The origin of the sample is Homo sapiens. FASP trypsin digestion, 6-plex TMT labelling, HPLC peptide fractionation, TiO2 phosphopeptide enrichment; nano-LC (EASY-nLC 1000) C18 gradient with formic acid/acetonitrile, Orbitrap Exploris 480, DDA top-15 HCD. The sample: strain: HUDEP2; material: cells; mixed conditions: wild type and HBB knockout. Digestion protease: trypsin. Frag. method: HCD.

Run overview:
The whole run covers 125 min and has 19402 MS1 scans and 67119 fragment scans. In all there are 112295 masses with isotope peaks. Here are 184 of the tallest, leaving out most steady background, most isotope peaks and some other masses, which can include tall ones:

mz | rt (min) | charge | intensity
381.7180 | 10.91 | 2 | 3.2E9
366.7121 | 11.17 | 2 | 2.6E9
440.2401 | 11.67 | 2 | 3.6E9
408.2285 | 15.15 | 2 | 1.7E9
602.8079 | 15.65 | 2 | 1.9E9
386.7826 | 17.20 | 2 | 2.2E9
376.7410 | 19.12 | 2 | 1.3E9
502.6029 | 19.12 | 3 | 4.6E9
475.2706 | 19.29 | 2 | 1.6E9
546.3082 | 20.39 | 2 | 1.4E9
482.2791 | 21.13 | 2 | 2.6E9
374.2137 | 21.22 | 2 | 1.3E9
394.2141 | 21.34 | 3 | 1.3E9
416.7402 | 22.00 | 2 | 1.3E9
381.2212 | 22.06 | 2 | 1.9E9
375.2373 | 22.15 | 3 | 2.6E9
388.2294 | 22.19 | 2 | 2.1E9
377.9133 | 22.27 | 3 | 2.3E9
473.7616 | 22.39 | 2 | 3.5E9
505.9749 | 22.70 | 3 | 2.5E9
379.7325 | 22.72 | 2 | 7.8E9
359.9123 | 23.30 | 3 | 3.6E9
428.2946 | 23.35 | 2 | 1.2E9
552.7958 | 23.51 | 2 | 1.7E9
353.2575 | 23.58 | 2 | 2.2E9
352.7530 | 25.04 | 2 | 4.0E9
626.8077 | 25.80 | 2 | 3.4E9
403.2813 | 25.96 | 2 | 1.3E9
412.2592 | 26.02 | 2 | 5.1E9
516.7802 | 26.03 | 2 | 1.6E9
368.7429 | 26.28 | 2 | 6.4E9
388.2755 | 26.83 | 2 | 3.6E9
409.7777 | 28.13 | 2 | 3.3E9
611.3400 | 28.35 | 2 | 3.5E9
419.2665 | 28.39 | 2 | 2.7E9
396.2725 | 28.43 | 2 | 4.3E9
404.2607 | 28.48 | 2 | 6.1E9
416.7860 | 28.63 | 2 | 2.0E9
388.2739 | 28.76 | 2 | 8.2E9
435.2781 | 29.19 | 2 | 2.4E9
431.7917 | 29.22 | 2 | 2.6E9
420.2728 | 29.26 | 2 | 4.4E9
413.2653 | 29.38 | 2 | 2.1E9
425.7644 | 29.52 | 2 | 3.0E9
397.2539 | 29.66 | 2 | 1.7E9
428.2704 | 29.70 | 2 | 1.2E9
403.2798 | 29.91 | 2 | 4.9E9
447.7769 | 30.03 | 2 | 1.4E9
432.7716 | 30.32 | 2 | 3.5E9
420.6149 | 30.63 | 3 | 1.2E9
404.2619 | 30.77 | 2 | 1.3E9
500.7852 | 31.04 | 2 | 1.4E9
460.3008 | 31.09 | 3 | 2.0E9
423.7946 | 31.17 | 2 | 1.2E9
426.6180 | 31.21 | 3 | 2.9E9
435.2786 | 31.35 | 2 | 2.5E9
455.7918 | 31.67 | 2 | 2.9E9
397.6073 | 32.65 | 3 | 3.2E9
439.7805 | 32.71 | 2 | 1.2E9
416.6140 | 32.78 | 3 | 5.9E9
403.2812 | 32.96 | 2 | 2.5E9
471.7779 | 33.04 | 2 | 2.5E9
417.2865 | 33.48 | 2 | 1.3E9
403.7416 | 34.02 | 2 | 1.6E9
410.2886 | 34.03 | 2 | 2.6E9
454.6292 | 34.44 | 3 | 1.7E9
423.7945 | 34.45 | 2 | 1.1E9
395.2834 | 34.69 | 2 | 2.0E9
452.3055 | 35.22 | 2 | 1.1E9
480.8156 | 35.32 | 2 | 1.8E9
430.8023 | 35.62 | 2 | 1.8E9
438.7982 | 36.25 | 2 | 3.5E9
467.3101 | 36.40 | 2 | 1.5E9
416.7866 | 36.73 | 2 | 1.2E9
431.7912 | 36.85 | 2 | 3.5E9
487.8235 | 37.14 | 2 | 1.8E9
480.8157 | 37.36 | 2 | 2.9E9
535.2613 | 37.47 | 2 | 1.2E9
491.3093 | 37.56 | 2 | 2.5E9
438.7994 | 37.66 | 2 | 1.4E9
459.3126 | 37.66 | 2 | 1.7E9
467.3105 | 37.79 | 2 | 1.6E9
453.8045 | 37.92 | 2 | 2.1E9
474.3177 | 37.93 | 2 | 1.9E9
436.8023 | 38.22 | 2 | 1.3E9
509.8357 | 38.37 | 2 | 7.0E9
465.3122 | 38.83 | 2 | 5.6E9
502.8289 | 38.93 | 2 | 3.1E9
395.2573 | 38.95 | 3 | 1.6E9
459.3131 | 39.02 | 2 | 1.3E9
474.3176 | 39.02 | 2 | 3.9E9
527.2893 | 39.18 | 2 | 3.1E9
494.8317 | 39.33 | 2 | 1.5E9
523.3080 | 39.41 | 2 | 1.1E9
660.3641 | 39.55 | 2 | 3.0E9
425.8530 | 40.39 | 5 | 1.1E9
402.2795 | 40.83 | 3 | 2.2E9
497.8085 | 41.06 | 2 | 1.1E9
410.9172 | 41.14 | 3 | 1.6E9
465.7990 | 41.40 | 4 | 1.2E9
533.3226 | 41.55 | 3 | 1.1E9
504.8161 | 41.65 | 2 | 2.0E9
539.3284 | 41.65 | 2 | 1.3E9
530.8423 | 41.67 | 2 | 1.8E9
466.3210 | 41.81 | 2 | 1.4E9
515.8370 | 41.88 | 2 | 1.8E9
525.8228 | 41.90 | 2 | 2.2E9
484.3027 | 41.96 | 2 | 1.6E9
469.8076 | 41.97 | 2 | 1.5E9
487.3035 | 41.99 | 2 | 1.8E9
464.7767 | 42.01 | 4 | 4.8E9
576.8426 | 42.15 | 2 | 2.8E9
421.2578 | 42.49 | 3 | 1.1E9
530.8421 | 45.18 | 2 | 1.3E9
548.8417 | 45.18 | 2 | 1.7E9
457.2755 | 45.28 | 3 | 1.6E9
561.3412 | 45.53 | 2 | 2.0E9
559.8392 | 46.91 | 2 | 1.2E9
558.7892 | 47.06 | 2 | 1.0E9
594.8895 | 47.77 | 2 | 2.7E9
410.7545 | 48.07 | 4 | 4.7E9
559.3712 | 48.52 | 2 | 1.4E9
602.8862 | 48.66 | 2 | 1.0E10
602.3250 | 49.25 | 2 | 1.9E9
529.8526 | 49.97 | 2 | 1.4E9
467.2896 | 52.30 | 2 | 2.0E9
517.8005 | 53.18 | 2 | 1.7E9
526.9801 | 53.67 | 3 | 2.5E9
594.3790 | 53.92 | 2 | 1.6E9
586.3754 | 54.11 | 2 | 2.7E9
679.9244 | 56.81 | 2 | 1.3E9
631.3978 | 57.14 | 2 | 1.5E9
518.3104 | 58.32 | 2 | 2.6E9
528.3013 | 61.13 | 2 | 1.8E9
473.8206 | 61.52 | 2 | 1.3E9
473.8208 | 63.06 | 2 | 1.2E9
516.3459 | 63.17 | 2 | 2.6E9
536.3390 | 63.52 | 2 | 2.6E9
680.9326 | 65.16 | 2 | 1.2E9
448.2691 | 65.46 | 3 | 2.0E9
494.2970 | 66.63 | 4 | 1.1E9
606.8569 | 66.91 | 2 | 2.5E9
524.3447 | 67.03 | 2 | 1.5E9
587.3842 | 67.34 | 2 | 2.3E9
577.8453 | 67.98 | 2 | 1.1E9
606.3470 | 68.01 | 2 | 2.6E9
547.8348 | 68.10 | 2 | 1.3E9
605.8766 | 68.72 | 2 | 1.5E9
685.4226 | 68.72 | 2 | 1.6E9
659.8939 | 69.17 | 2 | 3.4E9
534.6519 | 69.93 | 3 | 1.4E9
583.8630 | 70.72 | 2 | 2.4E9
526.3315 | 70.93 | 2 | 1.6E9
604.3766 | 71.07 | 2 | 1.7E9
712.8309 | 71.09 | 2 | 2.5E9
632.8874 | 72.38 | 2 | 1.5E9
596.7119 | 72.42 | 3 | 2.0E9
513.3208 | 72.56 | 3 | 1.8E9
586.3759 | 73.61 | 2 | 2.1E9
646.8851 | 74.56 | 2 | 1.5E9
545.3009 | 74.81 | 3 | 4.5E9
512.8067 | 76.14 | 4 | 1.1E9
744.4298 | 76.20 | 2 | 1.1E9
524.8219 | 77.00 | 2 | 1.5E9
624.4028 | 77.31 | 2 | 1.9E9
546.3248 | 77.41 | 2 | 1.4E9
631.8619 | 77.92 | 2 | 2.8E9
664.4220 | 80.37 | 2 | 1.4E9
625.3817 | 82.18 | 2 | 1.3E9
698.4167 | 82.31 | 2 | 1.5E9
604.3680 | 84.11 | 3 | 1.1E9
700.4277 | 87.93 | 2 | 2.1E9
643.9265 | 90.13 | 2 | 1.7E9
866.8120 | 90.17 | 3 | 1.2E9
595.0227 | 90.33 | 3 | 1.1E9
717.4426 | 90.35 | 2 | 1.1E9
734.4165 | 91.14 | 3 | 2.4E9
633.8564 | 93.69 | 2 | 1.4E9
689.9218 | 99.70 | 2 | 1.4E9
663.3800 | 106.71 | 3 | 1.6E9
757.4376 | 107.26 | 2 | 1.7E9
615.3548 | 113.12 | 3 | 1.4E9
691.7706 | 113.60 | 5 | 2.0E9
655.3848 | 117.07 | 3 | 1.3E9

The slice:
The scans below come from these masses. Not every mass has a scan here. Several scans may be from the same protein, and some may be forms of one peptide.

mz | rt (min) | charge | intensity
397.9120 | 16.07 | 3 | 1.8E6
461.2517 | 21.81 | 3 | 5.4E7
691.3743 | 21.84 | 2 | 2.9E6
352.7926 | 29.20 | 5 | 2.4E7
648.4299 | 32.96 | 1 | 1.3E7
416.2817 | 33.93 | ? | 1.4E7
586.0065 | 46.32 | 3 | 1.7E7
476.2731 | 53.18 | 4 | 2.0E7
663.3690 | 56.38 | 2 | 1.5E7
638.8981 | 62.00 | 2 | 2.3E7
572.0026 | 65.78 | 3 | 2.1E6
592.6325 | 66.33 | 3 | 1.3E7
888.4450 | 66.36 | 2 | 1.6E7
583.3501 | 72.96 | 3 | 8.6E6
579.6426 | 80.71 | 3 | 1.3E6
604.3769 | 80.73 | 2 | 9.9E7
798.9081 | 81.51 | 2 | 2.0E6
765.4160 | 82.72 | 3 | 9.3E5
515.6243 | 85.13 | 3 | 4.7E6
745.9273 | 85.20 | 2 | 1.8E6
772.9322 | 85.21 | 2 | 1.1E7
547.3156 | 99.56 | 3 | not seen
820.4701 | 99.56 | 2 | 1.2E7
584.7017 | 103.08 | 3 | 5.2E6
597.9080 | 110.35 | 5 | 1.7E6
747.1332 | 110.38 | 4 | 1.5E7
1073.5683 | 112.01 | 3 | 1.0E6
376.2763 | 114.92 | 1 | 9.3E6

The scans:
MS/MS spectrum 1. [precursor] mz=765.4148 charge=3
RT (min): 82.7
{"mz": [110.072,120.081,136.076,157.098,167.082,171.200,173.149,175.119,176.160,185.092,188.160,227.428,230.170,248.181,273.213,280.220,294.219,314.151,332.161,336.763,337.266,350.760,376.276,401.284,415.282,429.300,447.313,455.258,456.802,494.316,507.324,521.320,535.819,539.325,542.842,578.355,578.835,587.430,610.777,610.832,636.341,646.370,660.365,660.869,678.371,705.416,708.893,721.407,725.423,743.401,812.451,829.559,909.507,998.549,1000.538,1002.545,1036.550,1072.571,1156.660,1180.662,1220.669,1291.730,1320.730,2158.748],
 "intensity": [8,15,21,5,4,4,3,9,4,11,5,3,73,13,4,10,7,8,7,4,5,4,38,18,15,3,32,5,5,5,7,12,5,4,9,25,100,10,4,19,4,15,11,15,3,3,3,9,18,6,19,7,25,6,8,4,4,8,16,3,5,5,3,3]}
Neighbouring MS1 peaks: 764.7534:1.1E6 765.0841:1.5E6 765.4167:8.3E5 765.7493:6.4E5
Fragment assignments: 376.276: y1 +K[+229.1629]; 447.313: y2 +A; 578.355: y3 +M; 725.423: y4 +F; 812.451: y5 +S; 909.507: y6 +P; 455.258: y6++; 1072.571: y7 +Y; 587.430: b1 +[+229.1629]-K[+229.1629]; 294.219: b1++; 350.760: b2++ +L; 829.559: b3 +E; 415.282: b3++; 1220.669: b6 +M[+15.9949]ED; 610.832: b6++; 429.300: y2-H2O; 1156.660: b6-CH4SO; 314.151: int. PSF-H2O; 332.161: int. PSF; 120.081: imm(F); 136.076: imm(Y); 230.170: whole tag
Candidate: [+229.1629]-K[+229.1629]LEM[+15.9949]EDYPSFMAK[+229.1629] isolated at M+2
Match probability: 99%
From: Protein AATF (AATF, Q9NY61)

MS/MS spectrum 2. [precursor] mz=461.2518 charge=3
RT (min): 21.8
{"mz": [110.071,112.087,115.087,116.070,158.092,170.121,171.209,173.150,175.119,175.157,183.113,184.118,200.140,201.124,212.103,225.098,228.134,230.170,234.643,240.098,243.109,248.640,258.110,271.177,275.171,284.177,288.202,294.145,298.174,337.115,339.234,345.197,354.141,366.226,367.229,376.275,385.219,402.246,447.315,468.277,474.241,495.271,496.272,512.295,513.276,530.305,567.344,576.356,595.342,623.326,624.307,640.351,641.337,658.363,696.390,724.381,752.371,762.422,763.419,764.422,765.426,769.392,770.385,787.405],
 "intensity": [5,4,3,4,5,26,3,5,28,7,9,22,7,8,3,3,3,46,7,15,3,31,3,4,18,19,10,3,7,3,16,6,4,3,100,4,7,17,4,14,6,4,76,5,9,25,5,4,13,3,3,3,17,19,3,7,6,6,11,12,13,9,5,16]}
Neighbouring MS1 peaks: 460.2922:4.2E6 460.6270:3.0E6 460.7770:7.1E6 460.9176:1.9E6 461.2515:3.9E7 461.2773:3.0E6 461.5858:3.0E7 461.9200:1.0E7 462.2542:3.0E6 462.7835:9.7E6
Fragment assignments: 175.119: y1 +R; 288.202: y2 +I; 402.246: y3 +N; 530.305: y4 +Q; 658.363: y5 +Q; 787.405: y6 +E; 367.229: b1 +[+229.1629]-H; 184.118: b1++; 496.272: b2 +E; 248.640: b2++; 595.342: b3 +V; 298.174: b3++; 724.381: b4 +E; 158.092: y1-NH3; 271.177: y2-NH3; 385.219: y3-NH3; 512.295: y4-H2O; 513.276: y4-NH3; 641.337: y5-NH3; 769.392: y6-H2O; 770.385: y6-NH3; 339.234: a1; 468.277: a2; 567.344: a3; 696.390: a4; 200.140: int. NI-CO; 228.134: int. NI; 240.098: int. EQ-H2O; 243.109: int. QN; 258.110: int. EQ; 110.071: imm(H); 112.087: imm(R-NH3); 230.170: whole tag
Candidate: [+229.1629]-HEVEQQNIR
Match probability: 99%
From: Serine/threonine-protein kinase TAO3 (TAOK3, Q9H2K8)

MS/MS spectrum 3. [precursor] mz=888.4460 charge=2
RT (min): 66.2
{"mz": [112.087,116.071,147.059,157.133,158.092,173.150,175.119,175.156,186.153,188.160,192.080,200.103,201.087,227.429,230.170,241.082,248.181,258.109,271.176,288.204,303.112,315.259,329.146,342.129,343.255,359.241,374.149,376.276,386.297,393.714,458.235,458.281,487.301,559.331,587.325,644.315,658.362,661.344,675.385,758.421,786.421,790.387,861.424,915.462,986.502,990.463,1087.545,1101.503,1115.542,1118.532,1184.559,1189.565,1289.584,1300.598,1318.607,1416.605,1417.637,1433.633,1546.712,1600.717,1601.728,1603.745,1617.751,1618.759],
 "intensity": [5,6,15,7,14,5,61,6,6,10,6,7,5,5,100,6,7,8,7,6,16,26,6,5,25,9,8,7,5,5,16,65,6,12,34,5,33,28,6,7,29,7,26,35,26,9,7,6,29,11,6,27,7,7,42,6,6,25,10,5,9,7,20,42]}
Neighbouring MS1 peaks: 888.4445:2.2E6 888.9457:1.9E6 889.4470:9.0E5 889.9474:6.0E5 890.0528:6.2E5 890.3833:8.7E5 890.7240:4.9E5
Fragment assignments: 175.119: y1 +R; 288.204: y2 +L; 359.241: y3 +A; 487.301: y4 +Q; 661.344: y5 +C[+71.0371]; 790.387: y6 +E; 861.424: y7 +A; 990.463: y8 +E; 1118.532: y9 +Q; 1189.565: y10 +A; 1318.607: y11 +E; 1433.633: y12 +D; 343.255: b1 +[+229.1629]-L; 458.281: b2 +D; 587.325: b3 +E; 658.362: b4 +A; 786.421: b5 +Q; 915.462: b6 +E; 986.502: b7 +A; 1115.542: b8 +E; 1289.584: b9 +C[+71.0371]; 1417.637: b10 +Q; 158.092: y1-NH3; 271.176: y2-NH3; 644.315: y5-NH3; 1101.503: y9-NH3; 1300.598: y11-H2O; 1416.605: y12-NH3; 315.259: a1; 559.331: a3; 758.421: a5; 1087.545: a8; 200.103: int. AQ; 201.087: int. EA; 258.109: int. QE; 303.112: int. C[+71.0371]Q; 329.146: int. EAQ; 374.149: int. C[+71.0371]QA; 112.087: imm(R-NH3); 230.170: whole tag
Candidate: [+229.1629]-LDEAQEAEC[+71.0371]QALR
Match probability: 90%
From: Serine/threonine-protein kinase TAO3 (TAOK3, Q9H2K8)

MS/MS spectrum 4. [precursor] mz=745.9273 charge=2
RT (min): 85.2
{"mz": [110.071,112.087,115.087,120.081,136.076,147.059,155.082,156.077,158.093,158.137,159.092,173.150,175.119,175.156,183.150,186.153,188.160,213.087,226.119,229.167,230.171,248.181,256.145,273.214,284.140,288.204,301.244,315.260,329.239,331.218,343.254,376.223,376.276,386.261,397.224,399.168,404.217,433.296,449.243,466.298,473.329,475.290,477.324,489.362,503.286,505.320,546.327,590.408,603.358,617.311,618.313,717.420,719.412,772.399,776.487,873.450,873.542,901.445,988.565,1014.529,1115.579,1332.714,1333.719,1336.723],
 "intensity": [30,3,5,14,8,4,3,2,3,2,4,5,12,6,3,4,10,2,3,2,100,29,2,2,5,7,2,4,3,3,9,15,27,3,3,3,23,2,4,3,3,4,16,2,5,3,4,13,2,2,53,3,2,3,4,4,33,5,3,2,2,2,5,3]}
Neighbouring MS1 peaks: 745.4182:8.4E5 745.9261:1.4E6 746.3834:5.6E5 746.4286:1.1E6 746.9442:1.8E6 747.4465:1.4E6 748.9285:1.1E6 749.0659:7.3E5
Fragment assignments: 376.276: y1 +K[+229.1629]; 477.324: y2 +T; 590.408: y3 +L; 776.487: y4 +W; 873.542: y5 +P; 988.565: y6 +D; 404.217: b1 +[+229.1629]-C[+71.0371]; 503.286: b2 +V; 618.313: b3 +D; 901.445: b5 +PW; 1014.529: b6 +L; 1115.579: b7 +T; 376.223: a1; 475.290: a2; 873.450: a5; 397.224: int. PWL; 399.168: int. DPW; 159.092: imm(W); 230.171: whole tag
Candidate: [+229.1629]-C[+71.0371]VDPWLTK[+229.1629]
Match probability: 90%
From: E3 ubiquitin-protein ligase RNF13 (RNF13, O43567)

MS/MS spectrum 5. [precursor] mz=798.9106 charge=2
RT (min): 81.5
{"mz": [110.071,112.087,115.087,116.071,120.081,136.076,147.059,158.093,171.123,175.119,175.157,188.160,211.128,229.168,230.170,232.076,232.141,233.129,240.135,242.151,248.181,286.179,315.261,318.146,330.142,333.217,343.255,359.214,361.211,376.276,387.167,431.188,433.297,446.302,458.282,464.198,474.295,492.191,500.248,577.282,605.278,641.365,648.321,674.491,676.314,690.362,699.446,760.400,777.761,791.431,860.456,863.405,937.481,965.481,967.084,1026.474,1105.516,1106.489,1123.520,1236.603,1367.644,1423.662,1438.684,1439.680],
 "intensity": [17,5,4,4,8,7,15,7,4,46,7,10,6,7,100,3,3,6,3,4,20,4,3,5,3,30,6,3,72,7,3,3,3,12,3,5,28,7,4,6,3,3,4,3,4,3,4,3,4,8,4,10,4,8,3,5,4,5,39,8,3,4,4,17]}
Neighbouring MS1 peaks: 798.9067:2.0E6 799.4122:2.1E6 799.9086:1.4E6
Fragment assignments: 175.119: y1 +R; 863.405: y8; 1026.474: y9 +Y; 1123.520: y10 +P; 1236.603: y11 +L; 361.211: b1 +[+229.1629]-M; 474.295: b2 +L; 791.431: b5 +PYG; 965.481: b6 +C[+71.0371]; 158.093: y1-NH3; 330.142: y3-NH3; 431.188: y4-NH3; 1105.516: y10-H2O; 1106.489: y10-NH3; 333.217: a1; 446.302: a2; 937.481: a6; 232.076: int. GC[+71.0371]; 286.179: int. LAT; 318.146: int. PYG; 492.191: int. PYGC[+71.0371]; 605.278: int. PYGC[+71.0371]L; 676.314: int. PYGC[+71.0371]LA; 112.087: imm(R-NH3); 136.076: imm(Y); 230.170: whole tag
Candidate: [+229.1629]-MLPYGC[+71.0371]LATGDR
Match probability: 90%
From: Phosphatidylinositol 4,5-bisphosphate 3-kinase catalytic subunit beta isoform (PIK3CB, P42338)

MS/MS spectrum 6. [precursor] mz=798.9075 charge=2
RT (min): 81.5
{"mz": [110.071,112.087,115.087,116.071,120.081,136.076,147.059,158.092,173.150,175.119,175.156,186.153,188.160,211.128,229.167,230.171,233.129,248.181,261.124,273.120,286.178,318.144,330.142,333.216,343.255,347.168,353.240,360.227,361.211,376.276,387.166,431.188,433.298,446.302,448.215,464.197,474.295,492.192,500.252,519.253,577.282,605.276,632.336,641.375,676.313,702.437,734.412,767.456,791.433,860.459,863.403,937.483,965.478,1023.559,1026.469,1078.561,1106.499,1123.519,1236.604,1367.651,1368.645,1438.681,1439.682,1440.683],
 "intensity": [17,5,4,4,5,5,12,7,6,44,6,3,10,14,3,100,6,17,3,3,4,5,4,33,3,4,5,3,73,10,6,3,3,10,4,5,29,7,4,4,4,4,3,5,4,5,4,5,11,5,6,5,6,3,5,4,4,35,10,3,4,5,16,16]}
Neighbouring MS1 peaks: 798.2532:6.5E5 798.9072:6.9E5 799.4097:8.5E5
Same precursor as scan 5 and at about the same time. The peaks in common include that scan's b2, b5, b6, y1, y8, y9, y10 and y11.
Fragment assignments: 175.119: y1 +R; 347.168: y3 +GD; 448.215: y4 +T; 519.253: y5 +A; 632.336: y6 +L; 863.403: y8 +GC[+71.0371]; 1026.469: y9 +Y; 1123.519: y10 +P; 1236.604: y11 +L; 361.211: b1 +[+229.1629]-M; 474.295: b2 +L; 734.412: b4 +PY; 791.433: b5 +G; 965.478: b6 +C[+71.0371]; 1078.561: b7 +L; 158.092: y1-NH3; 273.120: y2-NH3; 330.142: y3-NH3; 431.188: y4-NH3; 1106.499: y10-NH3; 333.216: a1; 446.302: a2; 937.483: a6; 233.129: int. PY-CO; 261.124: int. PY; 286.178: int. LAT; 318.144: int. PYG; 492.192: int. PYGC[+71.0371]; 605.276: int. PYGC[+71.0371]L; 676.313: int. PYGC[+71.0371]LA; 112.087: imm(R-NH3); 136.076: imm(Y); 230.171: whole tag
Candidate: [+229.1629]-MLPYGC[+71.0371]LATGDR
Match probability: 90%
From: Phosphatidylinositol 4,5-bisphosphate 3-kinase catalytic subunit beta isoform (PIK3CB, P42338)

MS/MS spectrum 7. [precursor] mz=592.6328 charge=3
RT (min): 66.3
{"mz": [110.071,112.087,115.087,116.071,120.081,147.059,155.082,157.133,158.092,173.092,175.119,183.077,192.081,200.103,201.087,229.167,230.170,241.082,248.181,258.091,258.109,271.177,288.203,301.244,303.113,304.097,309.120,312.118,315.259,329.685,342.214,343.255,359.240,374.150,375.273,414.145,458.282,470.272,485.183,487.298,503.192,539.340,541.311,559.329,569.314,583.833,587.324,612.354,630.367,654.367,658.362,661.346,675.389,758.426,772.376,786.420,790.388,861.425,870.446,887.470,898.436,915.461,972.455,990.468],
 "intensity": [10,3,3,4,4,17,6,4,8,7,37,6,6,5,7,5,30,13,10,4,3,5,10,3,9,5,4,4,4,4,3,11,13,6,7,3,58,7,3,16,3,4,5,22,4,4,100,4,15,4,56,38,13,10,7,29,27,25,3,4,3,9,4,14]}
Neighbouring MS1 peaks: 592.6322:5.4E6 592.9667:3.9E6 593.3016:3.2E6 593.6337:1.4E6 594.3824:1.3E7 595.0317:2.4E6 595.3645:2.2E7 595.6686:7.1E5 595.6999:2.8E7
Same neutral mass as scan 3, at another charge and at about the same time. Shared peaks include scan 3's y1, y2, y3, y4, y5, y6, y7 and y8.
Fragment assignments: 175.119: y1 +R; 288.203: y2 +L; 359.240: y3 +A; 487.298: y4 +Q; 661.346: y5 +C[+71.0371]; 790.388: y6 +E; 861.425: y7 +A; 990.468: y8 +E; 343.255: b1 +[+229.1629]-L; 458.282: b2 +D; 587.324: b3 +E; 658.362: b4 +A; 786.420: b5 +Q; 915.461: b6 +E; 158.092: y1-NH3; 271.177: y2-NH3; 342.214: y3-NH3; 470.272: y4-NH3; 772.376: y6-H2O; 972.455: y8-H2O; 569.314: b3-H2O; 898.436: b6-NH3; 315.259: a1; 559.329: a3; 630.367: a4; 758.426: a5; 887.470: a6; 173.092: int. EA-CO; 183.077: int. EA-H2O; 200.103: int. AQ; 201.087: int. EA; 258.109: int. QE; 303.113: int. C[+71.0371]Q; 304.097: int. EC[+71.0371]; 374.150: int. C[+71.0371]QA; 503.192: int. AEC[+71.0371]Q; 112.087: imm(R-NH3); 230.170: whole tag
Candidate: [+229.1629]-LDEAQEAEC[+71.0371]QALR
Match probability: 90%
From: Serine/threonine-protein kinase TAO3 (TAOK3, Q9H2K8)

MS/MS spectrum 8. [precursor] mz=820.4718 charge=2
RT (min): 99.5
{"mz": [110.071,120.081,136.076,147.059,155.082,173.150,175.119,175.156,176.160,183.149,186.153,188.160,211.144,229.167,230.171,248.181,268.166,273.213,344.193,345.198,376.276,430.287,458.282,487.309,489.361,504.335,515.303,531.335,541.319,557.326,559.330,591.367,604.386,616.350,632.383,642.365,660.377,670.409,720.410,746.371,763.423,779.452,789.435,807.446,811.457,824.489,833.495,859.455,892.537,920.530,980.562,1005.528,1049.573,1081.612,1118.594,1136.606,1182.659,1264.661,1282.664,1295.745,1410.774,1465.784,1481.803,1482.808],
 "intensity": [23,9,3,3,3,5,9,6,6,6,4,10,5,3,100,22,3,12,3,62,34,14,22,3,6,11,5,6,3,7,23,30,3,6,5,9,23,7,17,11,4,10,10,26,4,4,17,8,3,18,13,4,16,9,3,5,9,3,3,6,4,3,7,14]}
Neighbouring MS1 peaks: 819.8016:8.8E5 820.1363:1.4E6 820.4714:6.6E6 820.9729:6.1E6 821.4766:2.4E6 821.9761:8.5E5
Fragment assignments: 376.276: y1 +K[+229.1629]; 504.335: y2 +Q; 591.367: y3 +S; 720.410: y4 +E; 833.495: y5 +L; 980.562: y6 +F; 1081.612: y7 +T; 1182.659: y8 +T; 1295.745: y9 +L; 345.198: b1 +[+229.1629]-D; 458.282: b2 +L; 559.330: b3 +T; 660.377: b4 +T; 807.446: b5 +F; 920.530: b6 +L; 1049.573: b7 +E; 1136.606: b8 +S; 1264.661: b9 +Q; 487.309: y2-NH3; 642.365: b4-H2O; 789.435: b5-H2O; 1118.594: b8-H2O; 430.287: a2; 531.335: a3; 632.383: a4; 779.452: a5; 892.537: a6; 120.081: imm(F); 230.171: whole tag
Candidate: [+229.1629]-DLTTFLESQK[+229.1629]
Match probability: 99%
From: Serine/threonine-protein kinase TAO3 (TAOK3, Q9H2K8)

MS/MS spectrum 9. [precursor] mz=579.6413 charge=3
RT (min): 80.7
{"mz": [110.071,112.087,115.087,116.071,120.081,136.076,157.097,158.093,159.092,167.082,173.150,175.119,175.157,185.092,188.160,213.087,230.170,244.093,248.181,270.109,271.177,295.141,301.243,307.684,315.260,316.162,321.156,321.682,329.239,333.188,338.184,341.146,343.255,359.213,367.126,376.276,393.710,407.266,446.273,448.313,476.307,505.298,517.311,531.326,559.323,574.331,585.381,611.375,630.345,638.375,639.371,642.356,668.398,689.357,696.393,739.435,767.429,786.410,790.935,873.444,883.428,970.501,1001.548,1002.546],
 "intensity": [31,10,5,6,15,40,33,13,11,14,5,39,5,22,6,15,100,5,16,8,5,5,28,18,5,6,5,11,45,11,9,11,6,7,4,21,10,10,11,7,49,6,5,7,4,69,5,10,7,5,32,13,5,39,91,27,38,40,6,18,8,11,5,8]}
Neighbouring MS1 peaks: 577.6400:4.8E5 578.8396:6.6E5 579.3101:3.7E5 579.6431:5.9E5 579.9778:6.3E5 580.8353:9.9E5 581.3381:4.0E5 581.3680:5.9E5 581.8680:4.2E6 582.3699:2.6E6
Fragment assignments: 175.119: y1 +R; 333.188: y3 +GT; 446.273: y4 +L; 517.311: y5 +A; 574.331: y6 +G; 689.357: y7 +D; 786.410: y8 +P; 393.710: y8++; 873.444: y9 +S; 970.501: y10 +P; 329.239: b1 +[+229.1629]-V; 476.307: b2 +F; 639.371: b3 +Y; 696.393: b4 +G; 767.429: b5 +A; 158.093: y1-NH3; 316.162: y3-NH3; 301.243: a1; 448.313: a2; 611.375: a3; 668.398: a4; 739.435: a5; 157.097: int. PS-CO; 167.082: int. PS-H2O; 185.092: int. PS; 213.087: int. PD; 244.093: int. DGA; 270.109: int. PDG; 341.146: int. PDGA; 112.087: imm(R-NH3); 120.081: imm(F); 136.076: imm(Y); 230.170: whole tag
Candidate: [+229.1629]-VFYGAPSPDGALGTR
Match probability: 90%
From: Probable inactive tRNA-specific adenosine deaminase-like protein 3 (ADAT3, Q96EY9)

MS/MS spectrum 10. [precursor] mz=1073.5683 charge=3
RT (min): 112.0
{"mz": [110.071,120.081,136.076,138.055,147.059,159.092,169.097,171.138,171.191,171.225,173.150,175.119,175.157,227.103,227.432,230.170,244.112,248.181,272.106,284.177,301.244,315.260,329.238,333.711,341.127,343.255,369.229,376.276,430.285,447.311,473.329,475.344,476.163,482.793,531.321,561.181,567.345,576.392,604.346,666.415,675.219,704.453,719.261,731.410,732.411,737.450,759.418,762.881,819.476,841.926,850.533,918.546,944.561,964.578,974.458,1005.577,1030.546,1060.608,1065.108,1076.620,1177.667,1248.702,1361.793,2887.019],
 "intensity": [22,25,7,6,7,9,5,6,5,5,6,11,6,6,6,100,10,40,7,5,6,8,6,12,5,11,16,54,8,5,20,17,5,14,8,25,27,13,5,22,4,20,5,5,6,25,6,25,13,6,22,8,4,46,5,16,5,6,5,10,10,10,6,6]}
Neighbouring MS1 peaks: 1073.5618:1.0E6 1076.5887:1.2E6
Fragment assignments: 376.276: y1 +K[+229.1629]; 475.344: y2 +V; 576.392: y3 +T; 704.453: y4 +Q; 819.476: y5 +D; 918.546: y6 +V; 1005.577: y7 +S; 1076.620: y8 +A; 1177.667: y9 +T; 1248.702: y10 +A; 1361.793: y11 +L; 329.238: b1 +[+229.1629]-V; 430.285: b2 +T; 567.345: b3 +H; 284.177: b3++; 666.415: b4 +V; 333.711: b4++; 737.450: b5 +A; 369.229: b5++; 850.533: b6 +L; 964.578: b7 +N; 482.793: b7++; 531.321: b8++ +P; 762.881: b11++ +C[+71.0371]C[+71.0371]D; 301.244: a1; 244.112: int. PC[+71.0371]-CO; 272.106: int. PC[+71.0371]; 476.163: int. C[+71.0371]DW; 561.181: int. PC[+71.0371]C[+71.0371]D; 110.071: imm(H); 120.081: imm(F); 159.092: imm(W); 230.170: whole tag
Candidate: [+229.1629]-VTHVALNPC[+71.0371]C[+71.0371]DWFLATASVDQTVK[+229.1629]
Match probability: 90%
From: DNA damage-binding protein 2 (DDB2, Q92466)

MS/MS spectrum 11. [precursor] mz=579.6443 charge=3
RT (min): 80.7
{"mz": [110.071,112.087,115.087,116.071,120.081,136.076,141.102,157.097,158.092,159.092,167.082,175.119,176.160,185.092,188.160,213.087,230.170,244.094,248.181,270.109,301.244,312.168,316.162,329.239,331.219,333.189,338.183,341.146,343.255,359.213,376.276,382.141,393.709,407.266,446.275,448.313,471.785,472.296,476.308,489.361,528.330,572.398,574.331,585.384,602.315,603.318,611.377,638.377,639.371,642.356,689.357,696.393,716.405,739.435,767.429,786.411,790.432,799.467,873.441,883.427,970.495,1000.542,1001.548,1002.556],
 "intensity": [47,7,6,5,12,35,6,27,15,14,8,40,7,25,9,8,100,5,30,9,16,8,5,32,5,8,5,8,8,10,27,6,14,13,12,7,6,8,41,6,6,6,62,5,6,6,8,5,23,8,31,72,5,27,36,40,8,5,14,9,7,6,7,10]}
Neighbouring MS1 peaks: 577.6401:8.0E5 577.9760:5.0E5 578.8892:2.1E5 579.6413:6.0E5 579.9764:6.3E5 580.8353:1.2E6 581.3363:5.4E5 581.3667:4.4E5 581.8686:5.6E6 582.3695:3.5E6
The same precursor as scan 9 and at about the same time. Recurring here: scan 9's y3, y4, y6, y7, y8, y8++, y9 and y10.
Fragment assignments: 175.119: y1 +R; 333.189: y3 +GT; 446.275: y4 +L; 574.331: y6 +GA; 689.357: y7 +D; 786.411: y8 +P; 393.709: y8++; 873.441: y9 +S; 970.495: y10 +P; 329.239: b1 +[+229.1629]-V; 476.308: b2 +F; 639.371: b3 +Y; 696.393: b4 +G; 767.429: b5 +A; 158.092: y1-NH3; 316.162: y3-NH3; 301.244: a1; 448.313: a2; 611.377: a3; 739.435: a5; 157.097: int. PS-CO; 167.082: int. PS-H2O; 185.092: int. PS; 213.087: int. PD; 244.094: int. DGA; 270.109: int. PDG; 341.146: int. PDGA; 112.087: imm(R-NH3); 120.081: imm(F); 136.076: imm(Y); 230.170: whole tag
Candidate: [+229.1629]-VFYGAPSPDGALGTR
Match probability: 99%
From: Probable inactive tRNA-specific adenosine deaminase-like protein 3 (ADAT3, Q96EY9)

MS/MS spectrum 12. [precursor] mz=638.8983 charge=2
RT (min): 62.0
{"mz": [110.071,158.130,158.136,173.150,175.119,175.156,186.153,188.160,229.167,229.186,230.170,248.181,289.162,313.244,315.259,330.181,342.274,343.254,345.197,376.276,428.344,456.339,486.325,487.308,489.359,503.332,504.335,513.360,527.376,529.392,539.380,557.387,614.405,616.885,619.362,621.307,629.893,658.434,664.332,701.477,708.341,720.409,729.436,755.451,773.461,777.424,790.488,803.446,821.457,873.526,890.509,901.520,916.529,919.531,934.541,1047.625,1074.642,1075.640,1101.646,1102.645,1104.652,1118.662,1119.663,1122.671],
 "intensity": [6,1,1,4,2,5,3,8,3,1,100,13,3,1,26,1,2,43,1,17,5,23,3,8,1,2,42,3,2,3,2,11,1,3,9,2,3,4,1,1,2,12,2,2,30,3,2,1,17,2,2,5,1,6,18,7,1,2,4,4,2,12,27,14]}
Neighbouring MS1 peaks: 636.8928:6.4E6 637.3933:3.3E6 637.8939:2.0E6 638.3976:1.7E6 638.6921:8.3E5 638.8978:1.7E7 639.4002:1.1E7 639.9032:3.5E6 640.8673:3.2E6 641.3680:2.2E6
Fragment assignments: 376.276: y1 +K[+229.1629]; 504.335: y2 +Q; 619.362: y3 +D; 720.409: y4 +T; 821.457: y5 +T; 934.541: y6 +L; 343.254: b1 +[+229.1629]-L; 456.339: b2 +L; 557.387: b3 +T; 658.434: b4 +T; 773.461: b5 +D; 901.520: b6 +Q; 486.325: y2-H2O; 487.308: y2-NH3; 803.446: y5-H2O; 916.529: y6-H2O; 539.380: b3-H2O; 755.451: b5-H2O; 315.259: a1; 428.344: a2; 529.392: a3; 873.526: a6; 629.893: parent-H2O++; 230.170: whole tag
Candidate: [+229.1629]-LLTTDQK[+229.1629]
Match probability: 99%
From: DNA damage-binding protein 2 (DDB2, Q92466)

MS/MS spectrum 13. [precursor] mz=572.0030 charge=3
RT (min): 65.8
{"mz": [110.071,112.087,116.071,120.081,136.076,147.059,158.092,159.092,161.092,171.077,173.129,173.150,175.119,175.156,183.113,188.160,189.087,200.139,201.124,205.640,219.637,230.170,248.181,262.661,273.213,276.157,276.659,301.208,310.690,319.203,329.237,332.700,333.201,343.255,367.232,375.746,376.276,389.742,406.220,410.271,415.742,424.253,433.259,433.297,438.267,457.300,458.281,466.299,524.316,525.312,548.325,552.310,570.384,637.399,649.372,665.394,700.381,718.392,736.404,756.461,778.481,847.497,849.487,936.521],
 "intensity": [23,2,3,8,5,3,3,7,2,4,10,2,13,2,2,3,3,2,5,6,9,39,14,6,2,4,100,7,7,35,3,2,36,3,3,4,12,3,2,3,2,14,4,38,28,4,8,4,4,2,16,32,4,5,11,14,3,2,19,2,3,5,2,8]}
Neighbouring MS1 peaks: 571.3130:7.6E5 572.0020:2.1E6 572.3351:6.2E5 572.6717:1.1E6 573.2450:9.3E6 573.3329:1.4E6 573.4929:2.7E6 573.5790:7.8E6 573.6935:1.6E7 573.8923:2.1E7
Fragment assignments: 376.276: y1 +K[+229.1629]; 433.297: y2 +G; 548.325: y3 +D; 649.372: y4 +T; 736.404: y5 +S; 849.487: y6 +I; 936.521: y7 +S; 301.208: b1 +[+229.1629]-A; 438.267: b2 +H; 219.637: b2++; 552.310: b3 +N; 276.659: b3++; 665.394: b4 +L; 333.201: b4++; 778.481: b5 +I; 389.742: b5++; 433.259: b6++ +S; 718.392: y5-H2O; 847.497: b6-H2O; 424.253: b6-H2O++; 273.213: a1; 410.271: a2; 524.316: a3; 637.399: a4; 161.092: int. ST-CO; 171.077: int. ST-H2O; 173.129: int. IS-CO; 183.113: int. IS-H2O; 189.087: int. ST; 201.124: int. IS; 110.071: imm(H); 230.170: whole tag
Candidate: [+229.1629]-AHNLISISTDGK[+229.1629]
Match probability: 99%
From: Cytoplasmic dynein 1 intermediate chain 2 (DYNC1I2, Q13409)

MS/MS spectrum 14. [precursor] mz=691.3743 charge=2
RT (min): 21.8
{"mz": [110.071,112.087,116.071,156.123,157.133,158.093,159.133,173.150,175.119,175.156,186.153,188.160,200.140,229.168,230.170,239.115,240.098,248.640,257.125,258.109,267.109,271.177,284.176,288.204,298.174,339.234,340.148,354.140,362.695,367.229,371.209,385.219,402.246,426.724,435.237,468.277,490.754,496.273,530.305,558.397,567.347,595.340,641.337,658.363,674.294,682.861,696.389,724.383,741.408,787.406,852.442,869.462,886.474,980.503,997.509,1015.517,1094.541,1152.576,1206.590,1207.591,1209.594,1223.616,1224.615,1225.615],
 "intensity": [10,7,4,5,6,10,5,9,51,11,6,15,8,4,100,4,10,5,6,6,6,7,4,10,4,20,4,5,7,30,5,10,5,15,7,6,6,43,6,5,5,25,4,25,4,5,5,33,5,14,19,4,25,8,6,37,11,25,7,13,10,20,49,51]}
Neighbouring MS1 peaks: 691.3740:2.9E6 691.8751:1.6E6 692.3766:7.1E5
The same neutral mass as scan 2, in a different charge state and at about the same time. Shared peaks include that scan's b3, b4, y1, y2, y3, y4, y5 and y6.
Fragment assignments: 175.119: y1 +R; 288.204: y2 +I; 402.246: y3 +N; 530.305: y4 +Q; 658.363: y5 +Q; 787.406: y6 +E; 886.474: y7 +V; 1015.517: y8 +E; 367.229: b1 +[+229.1629]-H; 496.273: b2 +E; 595.340: b3 +V; 724.383: b4 +E; 362.695: b4++; 852.442: b5 +Q; 426.724: b5++; 980.503: b6 +Q; 490.754: b6++; 1094.541: b7 +N; 158.093: y1-NH3; 271.177: y2-NH3; 385.219: y3-NH3; 641.337: y5-NH3; 997.509: y8-H2O; 339.234: a1; 468.277: a2; 567.347: a3; 696.389: a4; 682.861: parent-NH3++; 240.098: int. EQ-H2O; 257.125: int. QQ; 258.109: int. EQ; 110.071: imm(H); 112.087: imm(R-NH3); 230.170: whole tag
Candidate: [+229.1629]-HEVEQQNIR
Match probability: 99%
From: Serine/threonine-protein kinase TAO3 (TAOK3, Q9H2K8)

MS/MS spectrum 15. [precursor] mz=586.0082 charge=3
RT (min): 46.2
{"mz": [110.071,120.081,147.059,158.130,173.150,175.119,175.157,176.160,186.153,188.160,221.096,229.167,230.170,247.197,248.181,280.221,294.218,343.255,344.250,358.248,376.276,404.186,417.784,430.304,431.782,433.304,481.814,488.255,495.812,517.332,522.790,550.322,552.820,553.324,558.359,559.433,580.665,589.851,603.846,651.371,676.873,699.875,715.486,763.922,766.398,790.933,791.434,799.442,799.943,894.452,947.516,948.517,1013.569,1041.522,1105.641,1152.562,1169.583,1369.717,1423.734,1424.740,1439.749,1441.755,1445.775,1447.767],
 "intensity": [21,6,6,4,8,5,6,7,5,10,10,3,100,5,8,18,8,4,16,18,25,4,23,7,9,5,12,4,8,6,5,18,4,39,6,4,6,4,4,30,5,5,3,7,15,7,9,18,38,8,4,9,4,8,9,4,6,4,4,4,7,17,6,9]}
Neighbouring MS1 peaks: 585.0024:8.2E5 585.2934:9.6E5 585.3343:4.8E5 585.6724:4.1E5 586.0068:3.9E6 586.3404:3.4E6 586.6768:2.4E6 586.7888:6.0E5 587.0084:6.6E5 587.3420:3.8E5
Fragment assignments: 376.276: y1 +K[+229.1629]; 550.322: y2 +C[+71.0371]; 651.371: y3 +T; 766.398: y4 +D; 894.452: y5 +Q; 1041.522: y6 +F; 1169.583: y7 +Q; 294.218: b1++ +[+229.1629]-K[+229.1629]; 715.486: b2 +Q; 358.248: b2++; 431.782: b3++ +F; 495.812: b4++ +Q; 1105.641: b5 +D; 553.324: b5++; 603.846: b6++ +T; 1152.562: y7-NH3; 559.433: a1; 120.081: imm(F); 230.170: whole tag
Candidate: [+229.1629]-K[+229.1629]QFQDTC[+71.0371]K[+229.1629]
Match probability: 90%
From: Serine/threonine-protein kinase TAO3 (TAOK3, Q9H2K8) (or a close relative)

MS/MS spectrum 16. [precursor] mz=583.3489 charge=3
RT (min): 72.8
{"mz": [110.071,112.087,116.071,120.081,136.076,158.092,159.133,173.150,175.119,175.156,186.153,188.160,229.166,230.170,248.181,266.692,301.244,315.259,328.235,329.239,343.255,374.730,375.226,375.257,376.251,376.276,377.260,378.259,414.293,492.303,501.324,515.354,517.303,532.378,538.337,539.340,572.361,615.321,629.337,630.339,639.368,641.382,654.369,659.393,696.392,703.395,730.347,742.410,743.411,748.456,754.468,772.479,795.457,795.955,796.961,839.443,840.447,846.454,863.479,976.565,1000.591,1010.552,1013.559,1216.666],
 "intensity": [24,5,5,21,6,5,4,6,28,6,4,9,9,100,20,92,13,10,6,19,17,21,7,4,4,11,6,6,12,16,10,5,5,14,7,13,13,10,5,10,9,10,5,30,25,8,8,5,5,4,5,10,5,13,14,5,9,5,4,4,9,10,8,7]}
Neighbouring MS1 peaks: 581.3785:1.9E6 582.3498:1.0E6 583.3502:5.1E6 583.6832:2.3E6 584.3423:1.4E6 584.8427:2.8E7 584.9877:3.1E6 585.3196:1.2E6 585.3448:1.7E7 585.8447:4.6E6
Fragment assignments: 175.119: y1 +R; 532.378: y2 +K[+229.1629]; 266.692: y2++; 748.456: y4 +TD; 374.730: y4++; 863.479: y5 +D; 976.565: y6 +L; 703.395: y11++; 343.255: b1 +[+229.1629]-L; 414.293: b2 +A; 501.324: b3 +S; 572.361: b4 +A; 659.393: b5 +S; 772.479: b6 +L; 1000.591: b8 +LD; 1216.666: b10 +TD; 158.092: y1-NH3; 515.354: y2-NH3; 846.454: y5-NH3; 641.382: b5-H2O; 754.468: b6-H2O; 315.259: a1; 112.087: imm(R-NH3); 230.170: whole tag
Candidate: [+229.1629]-LASASLLDTDK[+229.1629]R
Match probability: 99%
From: Protein AATF (AATF, Q9NY61)

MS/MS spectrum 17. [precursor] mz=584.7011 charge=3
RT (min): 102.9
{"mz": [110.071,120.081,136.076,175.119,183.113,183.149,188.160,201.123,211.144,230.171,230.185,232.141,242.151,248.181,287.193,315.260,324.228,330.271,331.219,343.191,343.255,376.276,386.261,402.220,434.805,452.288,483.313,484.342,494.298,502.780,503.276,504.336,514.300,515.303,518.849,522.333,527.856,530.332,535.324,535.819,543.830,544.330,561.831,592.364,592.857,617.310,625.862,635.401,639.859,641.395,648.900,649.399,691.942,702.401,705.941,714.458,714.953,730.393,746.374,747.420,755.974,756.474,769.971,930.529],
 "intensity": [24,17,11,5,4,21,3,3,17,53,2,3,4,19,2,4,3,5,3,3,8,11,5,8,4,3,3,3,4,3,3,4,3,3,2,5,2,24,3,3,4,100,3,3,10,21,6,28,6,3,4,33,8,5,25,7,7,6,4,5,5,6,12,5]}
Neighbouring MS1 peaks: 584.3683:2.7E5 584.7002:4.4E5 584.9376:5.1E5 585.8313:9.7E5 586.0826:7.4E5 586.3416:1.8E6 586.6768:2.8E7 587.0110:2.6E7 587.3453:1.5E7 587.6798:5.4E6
Fragment assignments: no assignments
Candidate: unknown

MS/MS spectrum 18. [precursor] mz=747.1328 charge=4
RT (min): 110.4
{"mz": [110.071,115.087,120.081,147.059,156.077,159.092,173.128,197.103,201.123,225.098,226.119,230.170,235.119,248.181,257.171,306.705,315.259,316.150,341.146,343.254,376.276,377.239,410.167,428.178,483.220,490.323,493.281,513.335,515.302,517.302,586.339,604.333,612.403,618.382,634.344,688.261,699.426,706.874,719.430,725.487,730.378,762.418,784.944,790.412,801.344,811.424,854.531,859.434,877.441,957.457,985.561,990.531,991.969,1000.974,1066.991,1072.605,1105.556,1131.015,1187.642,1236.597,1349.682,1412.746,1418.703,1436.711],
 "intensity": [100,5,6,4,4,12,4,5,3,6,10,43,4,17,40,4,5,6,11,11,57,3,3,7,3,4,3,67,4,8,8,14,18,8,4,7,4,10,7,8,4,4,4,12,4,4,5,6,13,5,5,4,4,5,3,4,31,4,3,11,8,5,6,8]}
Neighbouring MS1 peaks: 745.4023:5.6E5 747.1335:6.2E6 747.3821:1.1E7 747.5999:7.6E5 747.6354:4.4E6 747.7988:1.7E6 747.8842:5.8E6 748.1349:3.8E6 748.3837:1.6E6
Fragment assignments: 376.276: y1 +K[+229.1629]; 513.335: y2 +H; 257.171: y2++; 612.403: y3 +V; 306.705: y3++; 725.487: y4 +L; 854.531: y5 +E; 1072.605: y7 +SM; 1412.746: y10 +PQD; 706.874: y10++; 343.254: b1 +[+229.1629]-I; 517.302: b2 +C[+71.0371]; 604.333: b3 +S; 790.412: b4 +W; 877.441: b5 +S; 990.531: b6 +L; 1105.556: b7 +D; 1236.597: b8 +M; 1349.682: b9 +L; 1436.711: b10 +S; 957.457: b14++; 1000.974: b15++ +S; 1131.015: b17++ +ME; 859.434: b5-H2O; 1418.703: b10-H2O; 991.969: b15-H2O++; 315.259: a1; 762.418: a4; 173.128: int. SL-CO; 197.103: int. SH-CO; 201.123: int. SL; 225.098: int. SH; 226.119: int. PQ; 235.119: int. HP; 316.150: int. SLD; 341.146: int. PQD; 428.178: int. PQDS; 688.261: int. PQDSME; 110.071: imm(H); 159.092: imm(W); 230.170: whole tag
Candidate: [+229.1629]-IC[+71.0371]SWSLDMLSHPQDSMELVHK[+229.1629]
Match probability: 90%
From: Cytoplasmic dynein 1 intermediate chain 2 (DYNC1I2, Q13409)

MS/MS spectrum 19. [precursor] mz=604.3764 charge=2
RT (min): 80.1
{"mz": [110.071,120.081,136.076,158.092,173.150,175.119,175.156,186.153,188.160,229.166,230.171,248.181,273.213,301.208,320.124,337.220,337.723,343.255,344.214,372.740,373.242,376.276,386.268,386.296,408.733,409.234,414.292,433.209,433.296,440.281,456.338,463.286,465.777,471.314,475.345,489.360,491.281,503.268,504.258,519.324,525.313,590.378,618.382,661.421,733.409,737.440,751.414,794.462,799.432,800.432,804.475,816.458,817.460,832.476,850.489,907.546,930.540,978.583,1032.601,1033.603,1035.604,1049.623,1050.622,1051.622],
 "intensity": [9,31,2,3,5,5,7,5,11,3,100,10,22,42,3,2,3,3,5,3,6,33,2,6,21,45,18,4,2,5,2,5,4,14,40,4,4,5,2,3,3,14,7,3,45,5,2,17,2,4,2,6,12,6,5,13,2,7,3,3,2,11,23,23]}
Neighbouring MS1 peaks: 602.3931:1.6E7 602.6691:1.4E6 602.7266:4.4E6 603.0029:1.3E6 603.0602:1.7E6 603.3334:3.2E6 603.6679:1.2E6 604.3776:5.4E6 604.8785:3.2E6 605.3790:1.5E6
Fragment assignments: 376.276: y1 +K[+229.1629]; 475.345: y2 +V; 737.440: y4 +FD; 794.462: y5 +G; 907.546: y6 +L; 301.208: b1 +[+229.1629]-A; 414.292: b2 +L; 471.314: b3 +G; 618.382: b4 +F; 733.409: b5 +D; 832.476: b6 +V; 273.213: a1; 386.296: a2; 320.124: int. GFD; 433.209: int. LGFD; 120.081: imm(F); 230.171: whole tag
Candidate: [+229.1629]-ALGFDVK[+229.1629]
Match probability: 99%
From: Centrin-3 (CETN3, O15182)

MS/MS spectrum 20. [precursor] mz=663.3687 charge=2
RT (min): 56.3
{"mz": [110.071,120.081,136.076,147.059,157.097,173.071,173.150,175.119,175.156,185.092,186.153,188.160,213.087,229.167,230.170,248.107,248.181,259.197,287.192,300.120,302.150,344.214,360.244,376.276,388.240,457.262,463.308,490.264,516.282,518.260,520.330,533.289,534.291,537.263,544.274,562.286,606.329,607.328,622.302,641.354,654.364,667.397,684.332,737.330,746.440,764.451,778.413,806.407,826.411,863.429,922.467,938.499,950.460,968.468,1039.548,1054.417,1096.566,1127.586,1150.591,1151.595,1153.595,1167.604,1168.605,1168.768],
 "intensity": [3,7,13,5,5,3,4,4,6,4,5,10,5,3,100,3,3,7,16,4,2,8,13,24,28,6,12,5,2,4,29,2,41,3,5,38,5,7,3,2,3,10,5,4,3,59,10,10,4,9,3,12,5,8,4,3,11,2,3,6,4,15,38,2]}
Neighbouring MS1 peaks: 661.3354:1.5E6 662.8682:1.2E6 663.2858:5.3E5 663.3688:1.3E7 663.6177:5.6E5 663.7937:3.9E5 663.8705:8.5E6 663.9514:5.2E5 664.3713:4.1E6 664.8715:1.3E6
Fragment assignments: 376.276: y1 +K[+229.1629]; 463.308: y2 +S; 520.330: y3 +G; 667.397: y4 +F; 764.451: y5 +P; 938.499: y6 +C[+71.0371]; 1039.548: y7 +T; 287.192: b1 +[+229.1629]-G; 388.240: b2 +T; 562.286: b3 +C[+71.0371]; 806.407: b5 +PF; 863.429: b6 +G; 950.460: b7 +S; 746.440: y5-H2O; 544.274: b3-H2O; 259.197: a1; 360.244: a2; 534.291: a3; 778.413: a5; 922.467: a7; 654.364: parent-H2O++; 302.150: int. PFG; 120.081: imm(F); 230.170: whole tag
Candidate: [+229.1629]-GTC[+71.0371]PFGSK[+229.1629]
Match probability: 90%
From: E3 ubiquitin-protein ligase makorin-2 (MKRN2, Q9H000)

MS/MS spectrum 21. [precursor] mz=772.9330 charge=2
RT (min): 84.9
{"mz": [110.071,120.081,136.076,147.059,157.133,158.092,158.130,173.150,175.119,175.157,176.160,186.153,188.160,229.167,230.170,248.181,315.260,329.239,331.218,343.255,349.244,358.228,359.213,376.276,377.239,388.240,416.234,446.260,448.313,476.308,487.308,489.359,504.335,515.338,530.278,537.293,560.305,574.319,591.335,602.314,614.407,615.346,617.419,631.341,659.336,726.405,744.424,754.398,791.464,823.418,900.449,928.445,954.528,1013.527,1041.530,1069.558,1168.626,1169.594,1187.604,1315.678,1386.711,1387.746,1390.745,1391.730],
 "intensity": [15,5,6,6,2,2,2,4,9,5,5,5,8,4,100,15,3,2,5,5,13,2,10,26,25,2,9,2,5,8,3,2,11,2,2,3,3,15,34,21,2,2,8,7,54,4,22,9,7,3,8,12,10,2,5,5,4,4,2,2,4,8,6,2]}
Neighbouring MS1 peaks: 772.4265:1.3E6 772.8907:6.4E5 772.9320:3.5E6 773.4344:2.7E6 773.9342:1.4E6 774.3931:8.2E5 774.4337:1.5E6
Fragment assignments: 376.276: y1 +K[+229.1629]; 504.335: y2 +Q; 617.419: y3 +L; 791.464: y4 +C[+71.0371]; 954.528: y5 +Y; 1069.558: y6 +D; 1168.626: y7 +V; 377.239: b1 +[+229.1629]-F; 476.308: b2 +V; 591.335: b3 +D; 754.398: b4 +Y; 928.445: b5 +C[+71.0371]; 1041.530: b6 +L; 1169.594: b7 +Q; 487.308: y2-NH3; 349.244: a1; 448.313: a2; 726.405: a4; 900.449: a5; 1013.527: a6; 120.081: imm(F); 136.076: imm(Y); 230.170: whole tag
Candidate: [+229.1629]-FVDYC[+71.0371]LQK[+229.1629]
Match probability: 90%
From: Serine/threonine-protein kinase TAO3 (TAOK3, Q9H2K8)

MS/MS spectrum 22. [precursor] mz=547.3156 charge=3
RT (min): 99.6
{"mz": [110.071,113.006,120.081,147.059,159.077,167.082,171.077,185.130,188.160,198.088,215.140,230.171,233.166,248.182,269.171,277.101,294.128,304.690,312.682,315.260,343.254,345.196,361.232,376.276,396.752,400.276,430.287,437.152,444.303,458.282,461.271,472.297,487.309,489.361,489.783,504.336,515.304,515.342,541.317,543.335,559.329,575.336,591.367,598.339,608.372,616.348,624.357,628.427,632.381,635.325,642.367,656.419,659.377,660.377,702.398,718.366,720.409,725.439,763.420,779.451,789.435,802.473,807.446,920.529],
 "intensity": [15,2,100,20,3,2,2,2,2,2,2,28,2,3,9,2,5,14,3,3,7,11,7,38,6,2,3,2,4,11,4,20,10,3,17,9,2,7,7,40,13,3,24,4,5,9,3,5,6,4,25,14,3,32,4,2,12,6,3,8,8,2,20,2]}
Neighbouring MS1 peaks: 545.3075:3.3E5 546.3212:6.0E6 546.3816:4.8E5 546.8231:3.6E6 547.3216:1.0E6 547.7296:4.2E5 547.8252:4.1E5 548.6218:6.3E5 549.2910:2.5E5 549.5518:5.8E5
The same neutral mass as scan 8, at another charge and at about the same time. The peaks in common include that scan's b3, b4, b5, b6, y1, y2, y3 and y4.
Fragment assignments: 376.276: y1 +K[+229.1629]; 504.336: y2 +Q; 591.367: y3 +S; 720.409: y4 +E; 345.196: b1 +[+229.1629]-D; 458.282: b2 +L; 559.329: b3 +T; 660.377: b4 +T; 807.446: b5 +F; 920.529: b6 +L; 487.309: y2-NH3; 702.398: y4-H2O; 642.367: b4-H2O; 789.435: b5-H2O; 430.287: a2; 632.381: a4; 779.451: a5; 215.140: int. LT; 120.081: imm(F); 230.171: whole tag
Candidate: [+229.1629]-DLTTFLESQK[+229.1629]
Match probability: 99%
From: Serine/threonine-protein kinase TAO3 (TAOK3, Q9H2K8)

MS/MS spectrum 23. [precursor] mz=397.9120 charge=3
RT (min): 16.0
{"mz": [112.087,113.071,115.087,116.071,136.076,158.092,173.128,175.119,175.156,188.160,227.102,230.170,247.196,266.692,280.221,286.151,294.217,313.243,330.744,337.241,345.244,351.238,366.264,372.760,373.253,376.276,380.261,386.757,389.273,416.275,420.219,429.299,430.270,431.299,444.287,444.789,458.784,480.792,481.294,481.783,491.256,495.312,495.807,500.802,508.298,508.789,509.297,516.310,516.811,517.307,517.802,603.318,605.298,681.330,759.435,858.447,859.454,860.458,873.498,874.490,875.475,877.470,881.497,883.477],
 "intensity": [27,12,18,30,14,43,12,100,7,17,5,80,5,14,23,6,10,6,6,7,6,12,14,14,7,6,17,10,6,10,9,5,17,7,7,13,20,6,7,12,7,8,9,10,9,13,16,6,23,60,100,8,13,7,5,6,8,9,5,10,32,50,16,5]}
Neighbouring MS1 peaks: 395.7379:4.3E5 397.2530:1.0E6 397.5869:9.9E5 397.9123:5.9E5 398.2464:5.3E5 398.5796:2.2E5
Fragment assignments: no assignments
Candidate: none found

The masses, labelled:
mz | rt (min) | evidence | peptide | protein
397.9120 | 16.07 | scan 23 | unassigned | -
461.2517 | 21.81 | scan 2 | [+229.1629]-HEVEQQNIR | TAOK3
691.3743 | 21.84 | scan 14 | [+229.1629]-HEVEQQNIR | TAOK3
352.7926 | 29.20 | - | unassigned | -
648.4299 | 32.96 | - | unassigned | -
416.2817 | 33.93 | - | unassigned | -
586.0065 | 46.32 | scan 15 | [+229.1629]-K[+229.1629]QFQDTC[+71.0371]K[+229.1629] | TAOK3 (or a close relative)
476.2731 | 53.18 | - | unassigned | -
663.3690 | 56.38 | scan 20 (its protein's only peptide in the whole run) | [+229.1629]-GTC[+71.0371]PFGSK[+229.1629] | MKRN2 (rests on one peptide)
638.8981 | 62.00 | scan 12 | [+229.1629]-LLTTDQK[+229.1629] | DDB2
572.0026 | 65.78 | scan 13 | [+229.1629]-AHNLISISTDGK[+229.1629] | DYNC1I2
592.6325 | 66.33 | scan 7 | [+229.1629]-LDEAQEAEC[+71.0371]QALR | TAOK3
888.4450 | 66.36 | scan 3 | [+229.1629]-LDEAQEAEC[+71.0371]QALR | TAOK3
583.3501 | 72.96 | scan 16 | [+229.1629]-LASASLLDTDK[+229.1629]R | AATF
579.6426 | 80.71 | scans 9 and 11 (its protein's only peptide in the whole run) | [+229.1629]-VFYGAPSPDGALGTR | ADAT3 (rests on one peptide)
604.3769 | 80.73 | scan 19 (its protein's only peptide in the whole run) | [+229.1629]-ALGFDVK[+229.1629] | CETN3 (rests on one peptide)
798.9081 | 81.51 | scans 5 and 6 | [+229.1629]-MLPYGC[+71.0371]LATGDR | PIK3CB
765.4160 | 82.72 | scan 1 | [+229.1629]-K[+229.1629]LEM[+15.9949]EDYPSFMAK[+229.1629] isolated at M+2 | AATF
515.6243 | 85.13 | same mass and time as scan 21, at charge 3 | [+229.1629]-FVDYC[+71.0371]LQK[+229.1629] | TAOK3
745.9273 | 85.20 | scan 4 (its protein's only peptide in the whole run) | [+229.1629]-C[+71.0371]VDPWLTK[+229.1629] | RNF13 (rests on one peptide)
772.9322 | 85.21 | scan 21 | [+229.1629]-FVDYC[+71.0371]LQK[+229.1629] | TAOK3
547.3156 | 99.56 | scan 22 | [+229.1629]-DLTTFLESQK[+229.1629] | TAOK3
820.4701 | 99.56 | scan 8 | [+229.1629]-DLTTFLESQK[+229.1629] | TAOK3
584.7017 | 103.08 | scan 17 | unassigned | -
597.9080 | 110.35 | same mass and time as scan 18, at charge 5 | [+229.1629]-IC[+71.0371]SWSLDMLSHPQDSMELVHK[+229.1629] | DYNC1I2
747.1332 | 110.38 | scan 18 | [+229.1629]-IC[+71.0371]SWSLDMLSHPQDSMELVHK[+229.1629] | DYNC1I2
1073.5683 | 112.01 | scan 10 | [+229.1629]-VTHVALNPC[+71.0371]C[+71.0371]DWFLATASVDQTVK[+229.1629] | DDB2
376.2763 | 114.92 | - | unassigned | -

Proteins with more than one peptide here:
- Scans 1 and 16: 2 peptides of Protein AATF (AATF, Q9NY61). These scans cover residues 59-70 and 342-354 of its 560 residues.
- Scans 2, 3, 7, 8, 14, 15, 21 and 22: 5 peptides of Serine/threonine-protein kinase TAO3 (TAOK3, Q9H2K8). These scans cover residues 253-260, 544-553, 624-632, 721-728 and 787-799 of its 898 residues. 1 of the peptides could also come from a close relative.
- Scans 10 and 12: 2 peptides of DNA damage-binding protein 2 (DDB2, Q92466). These scans cover residues 245-268 and 303-309 of its 427 residues.
- Scans 13 and 18: 2 peptides of Cytoplasmic dynein 1 intermediate chain 2 (DYNC1I2, Q13409). These scans cover residues 395-427 of its 638 residues.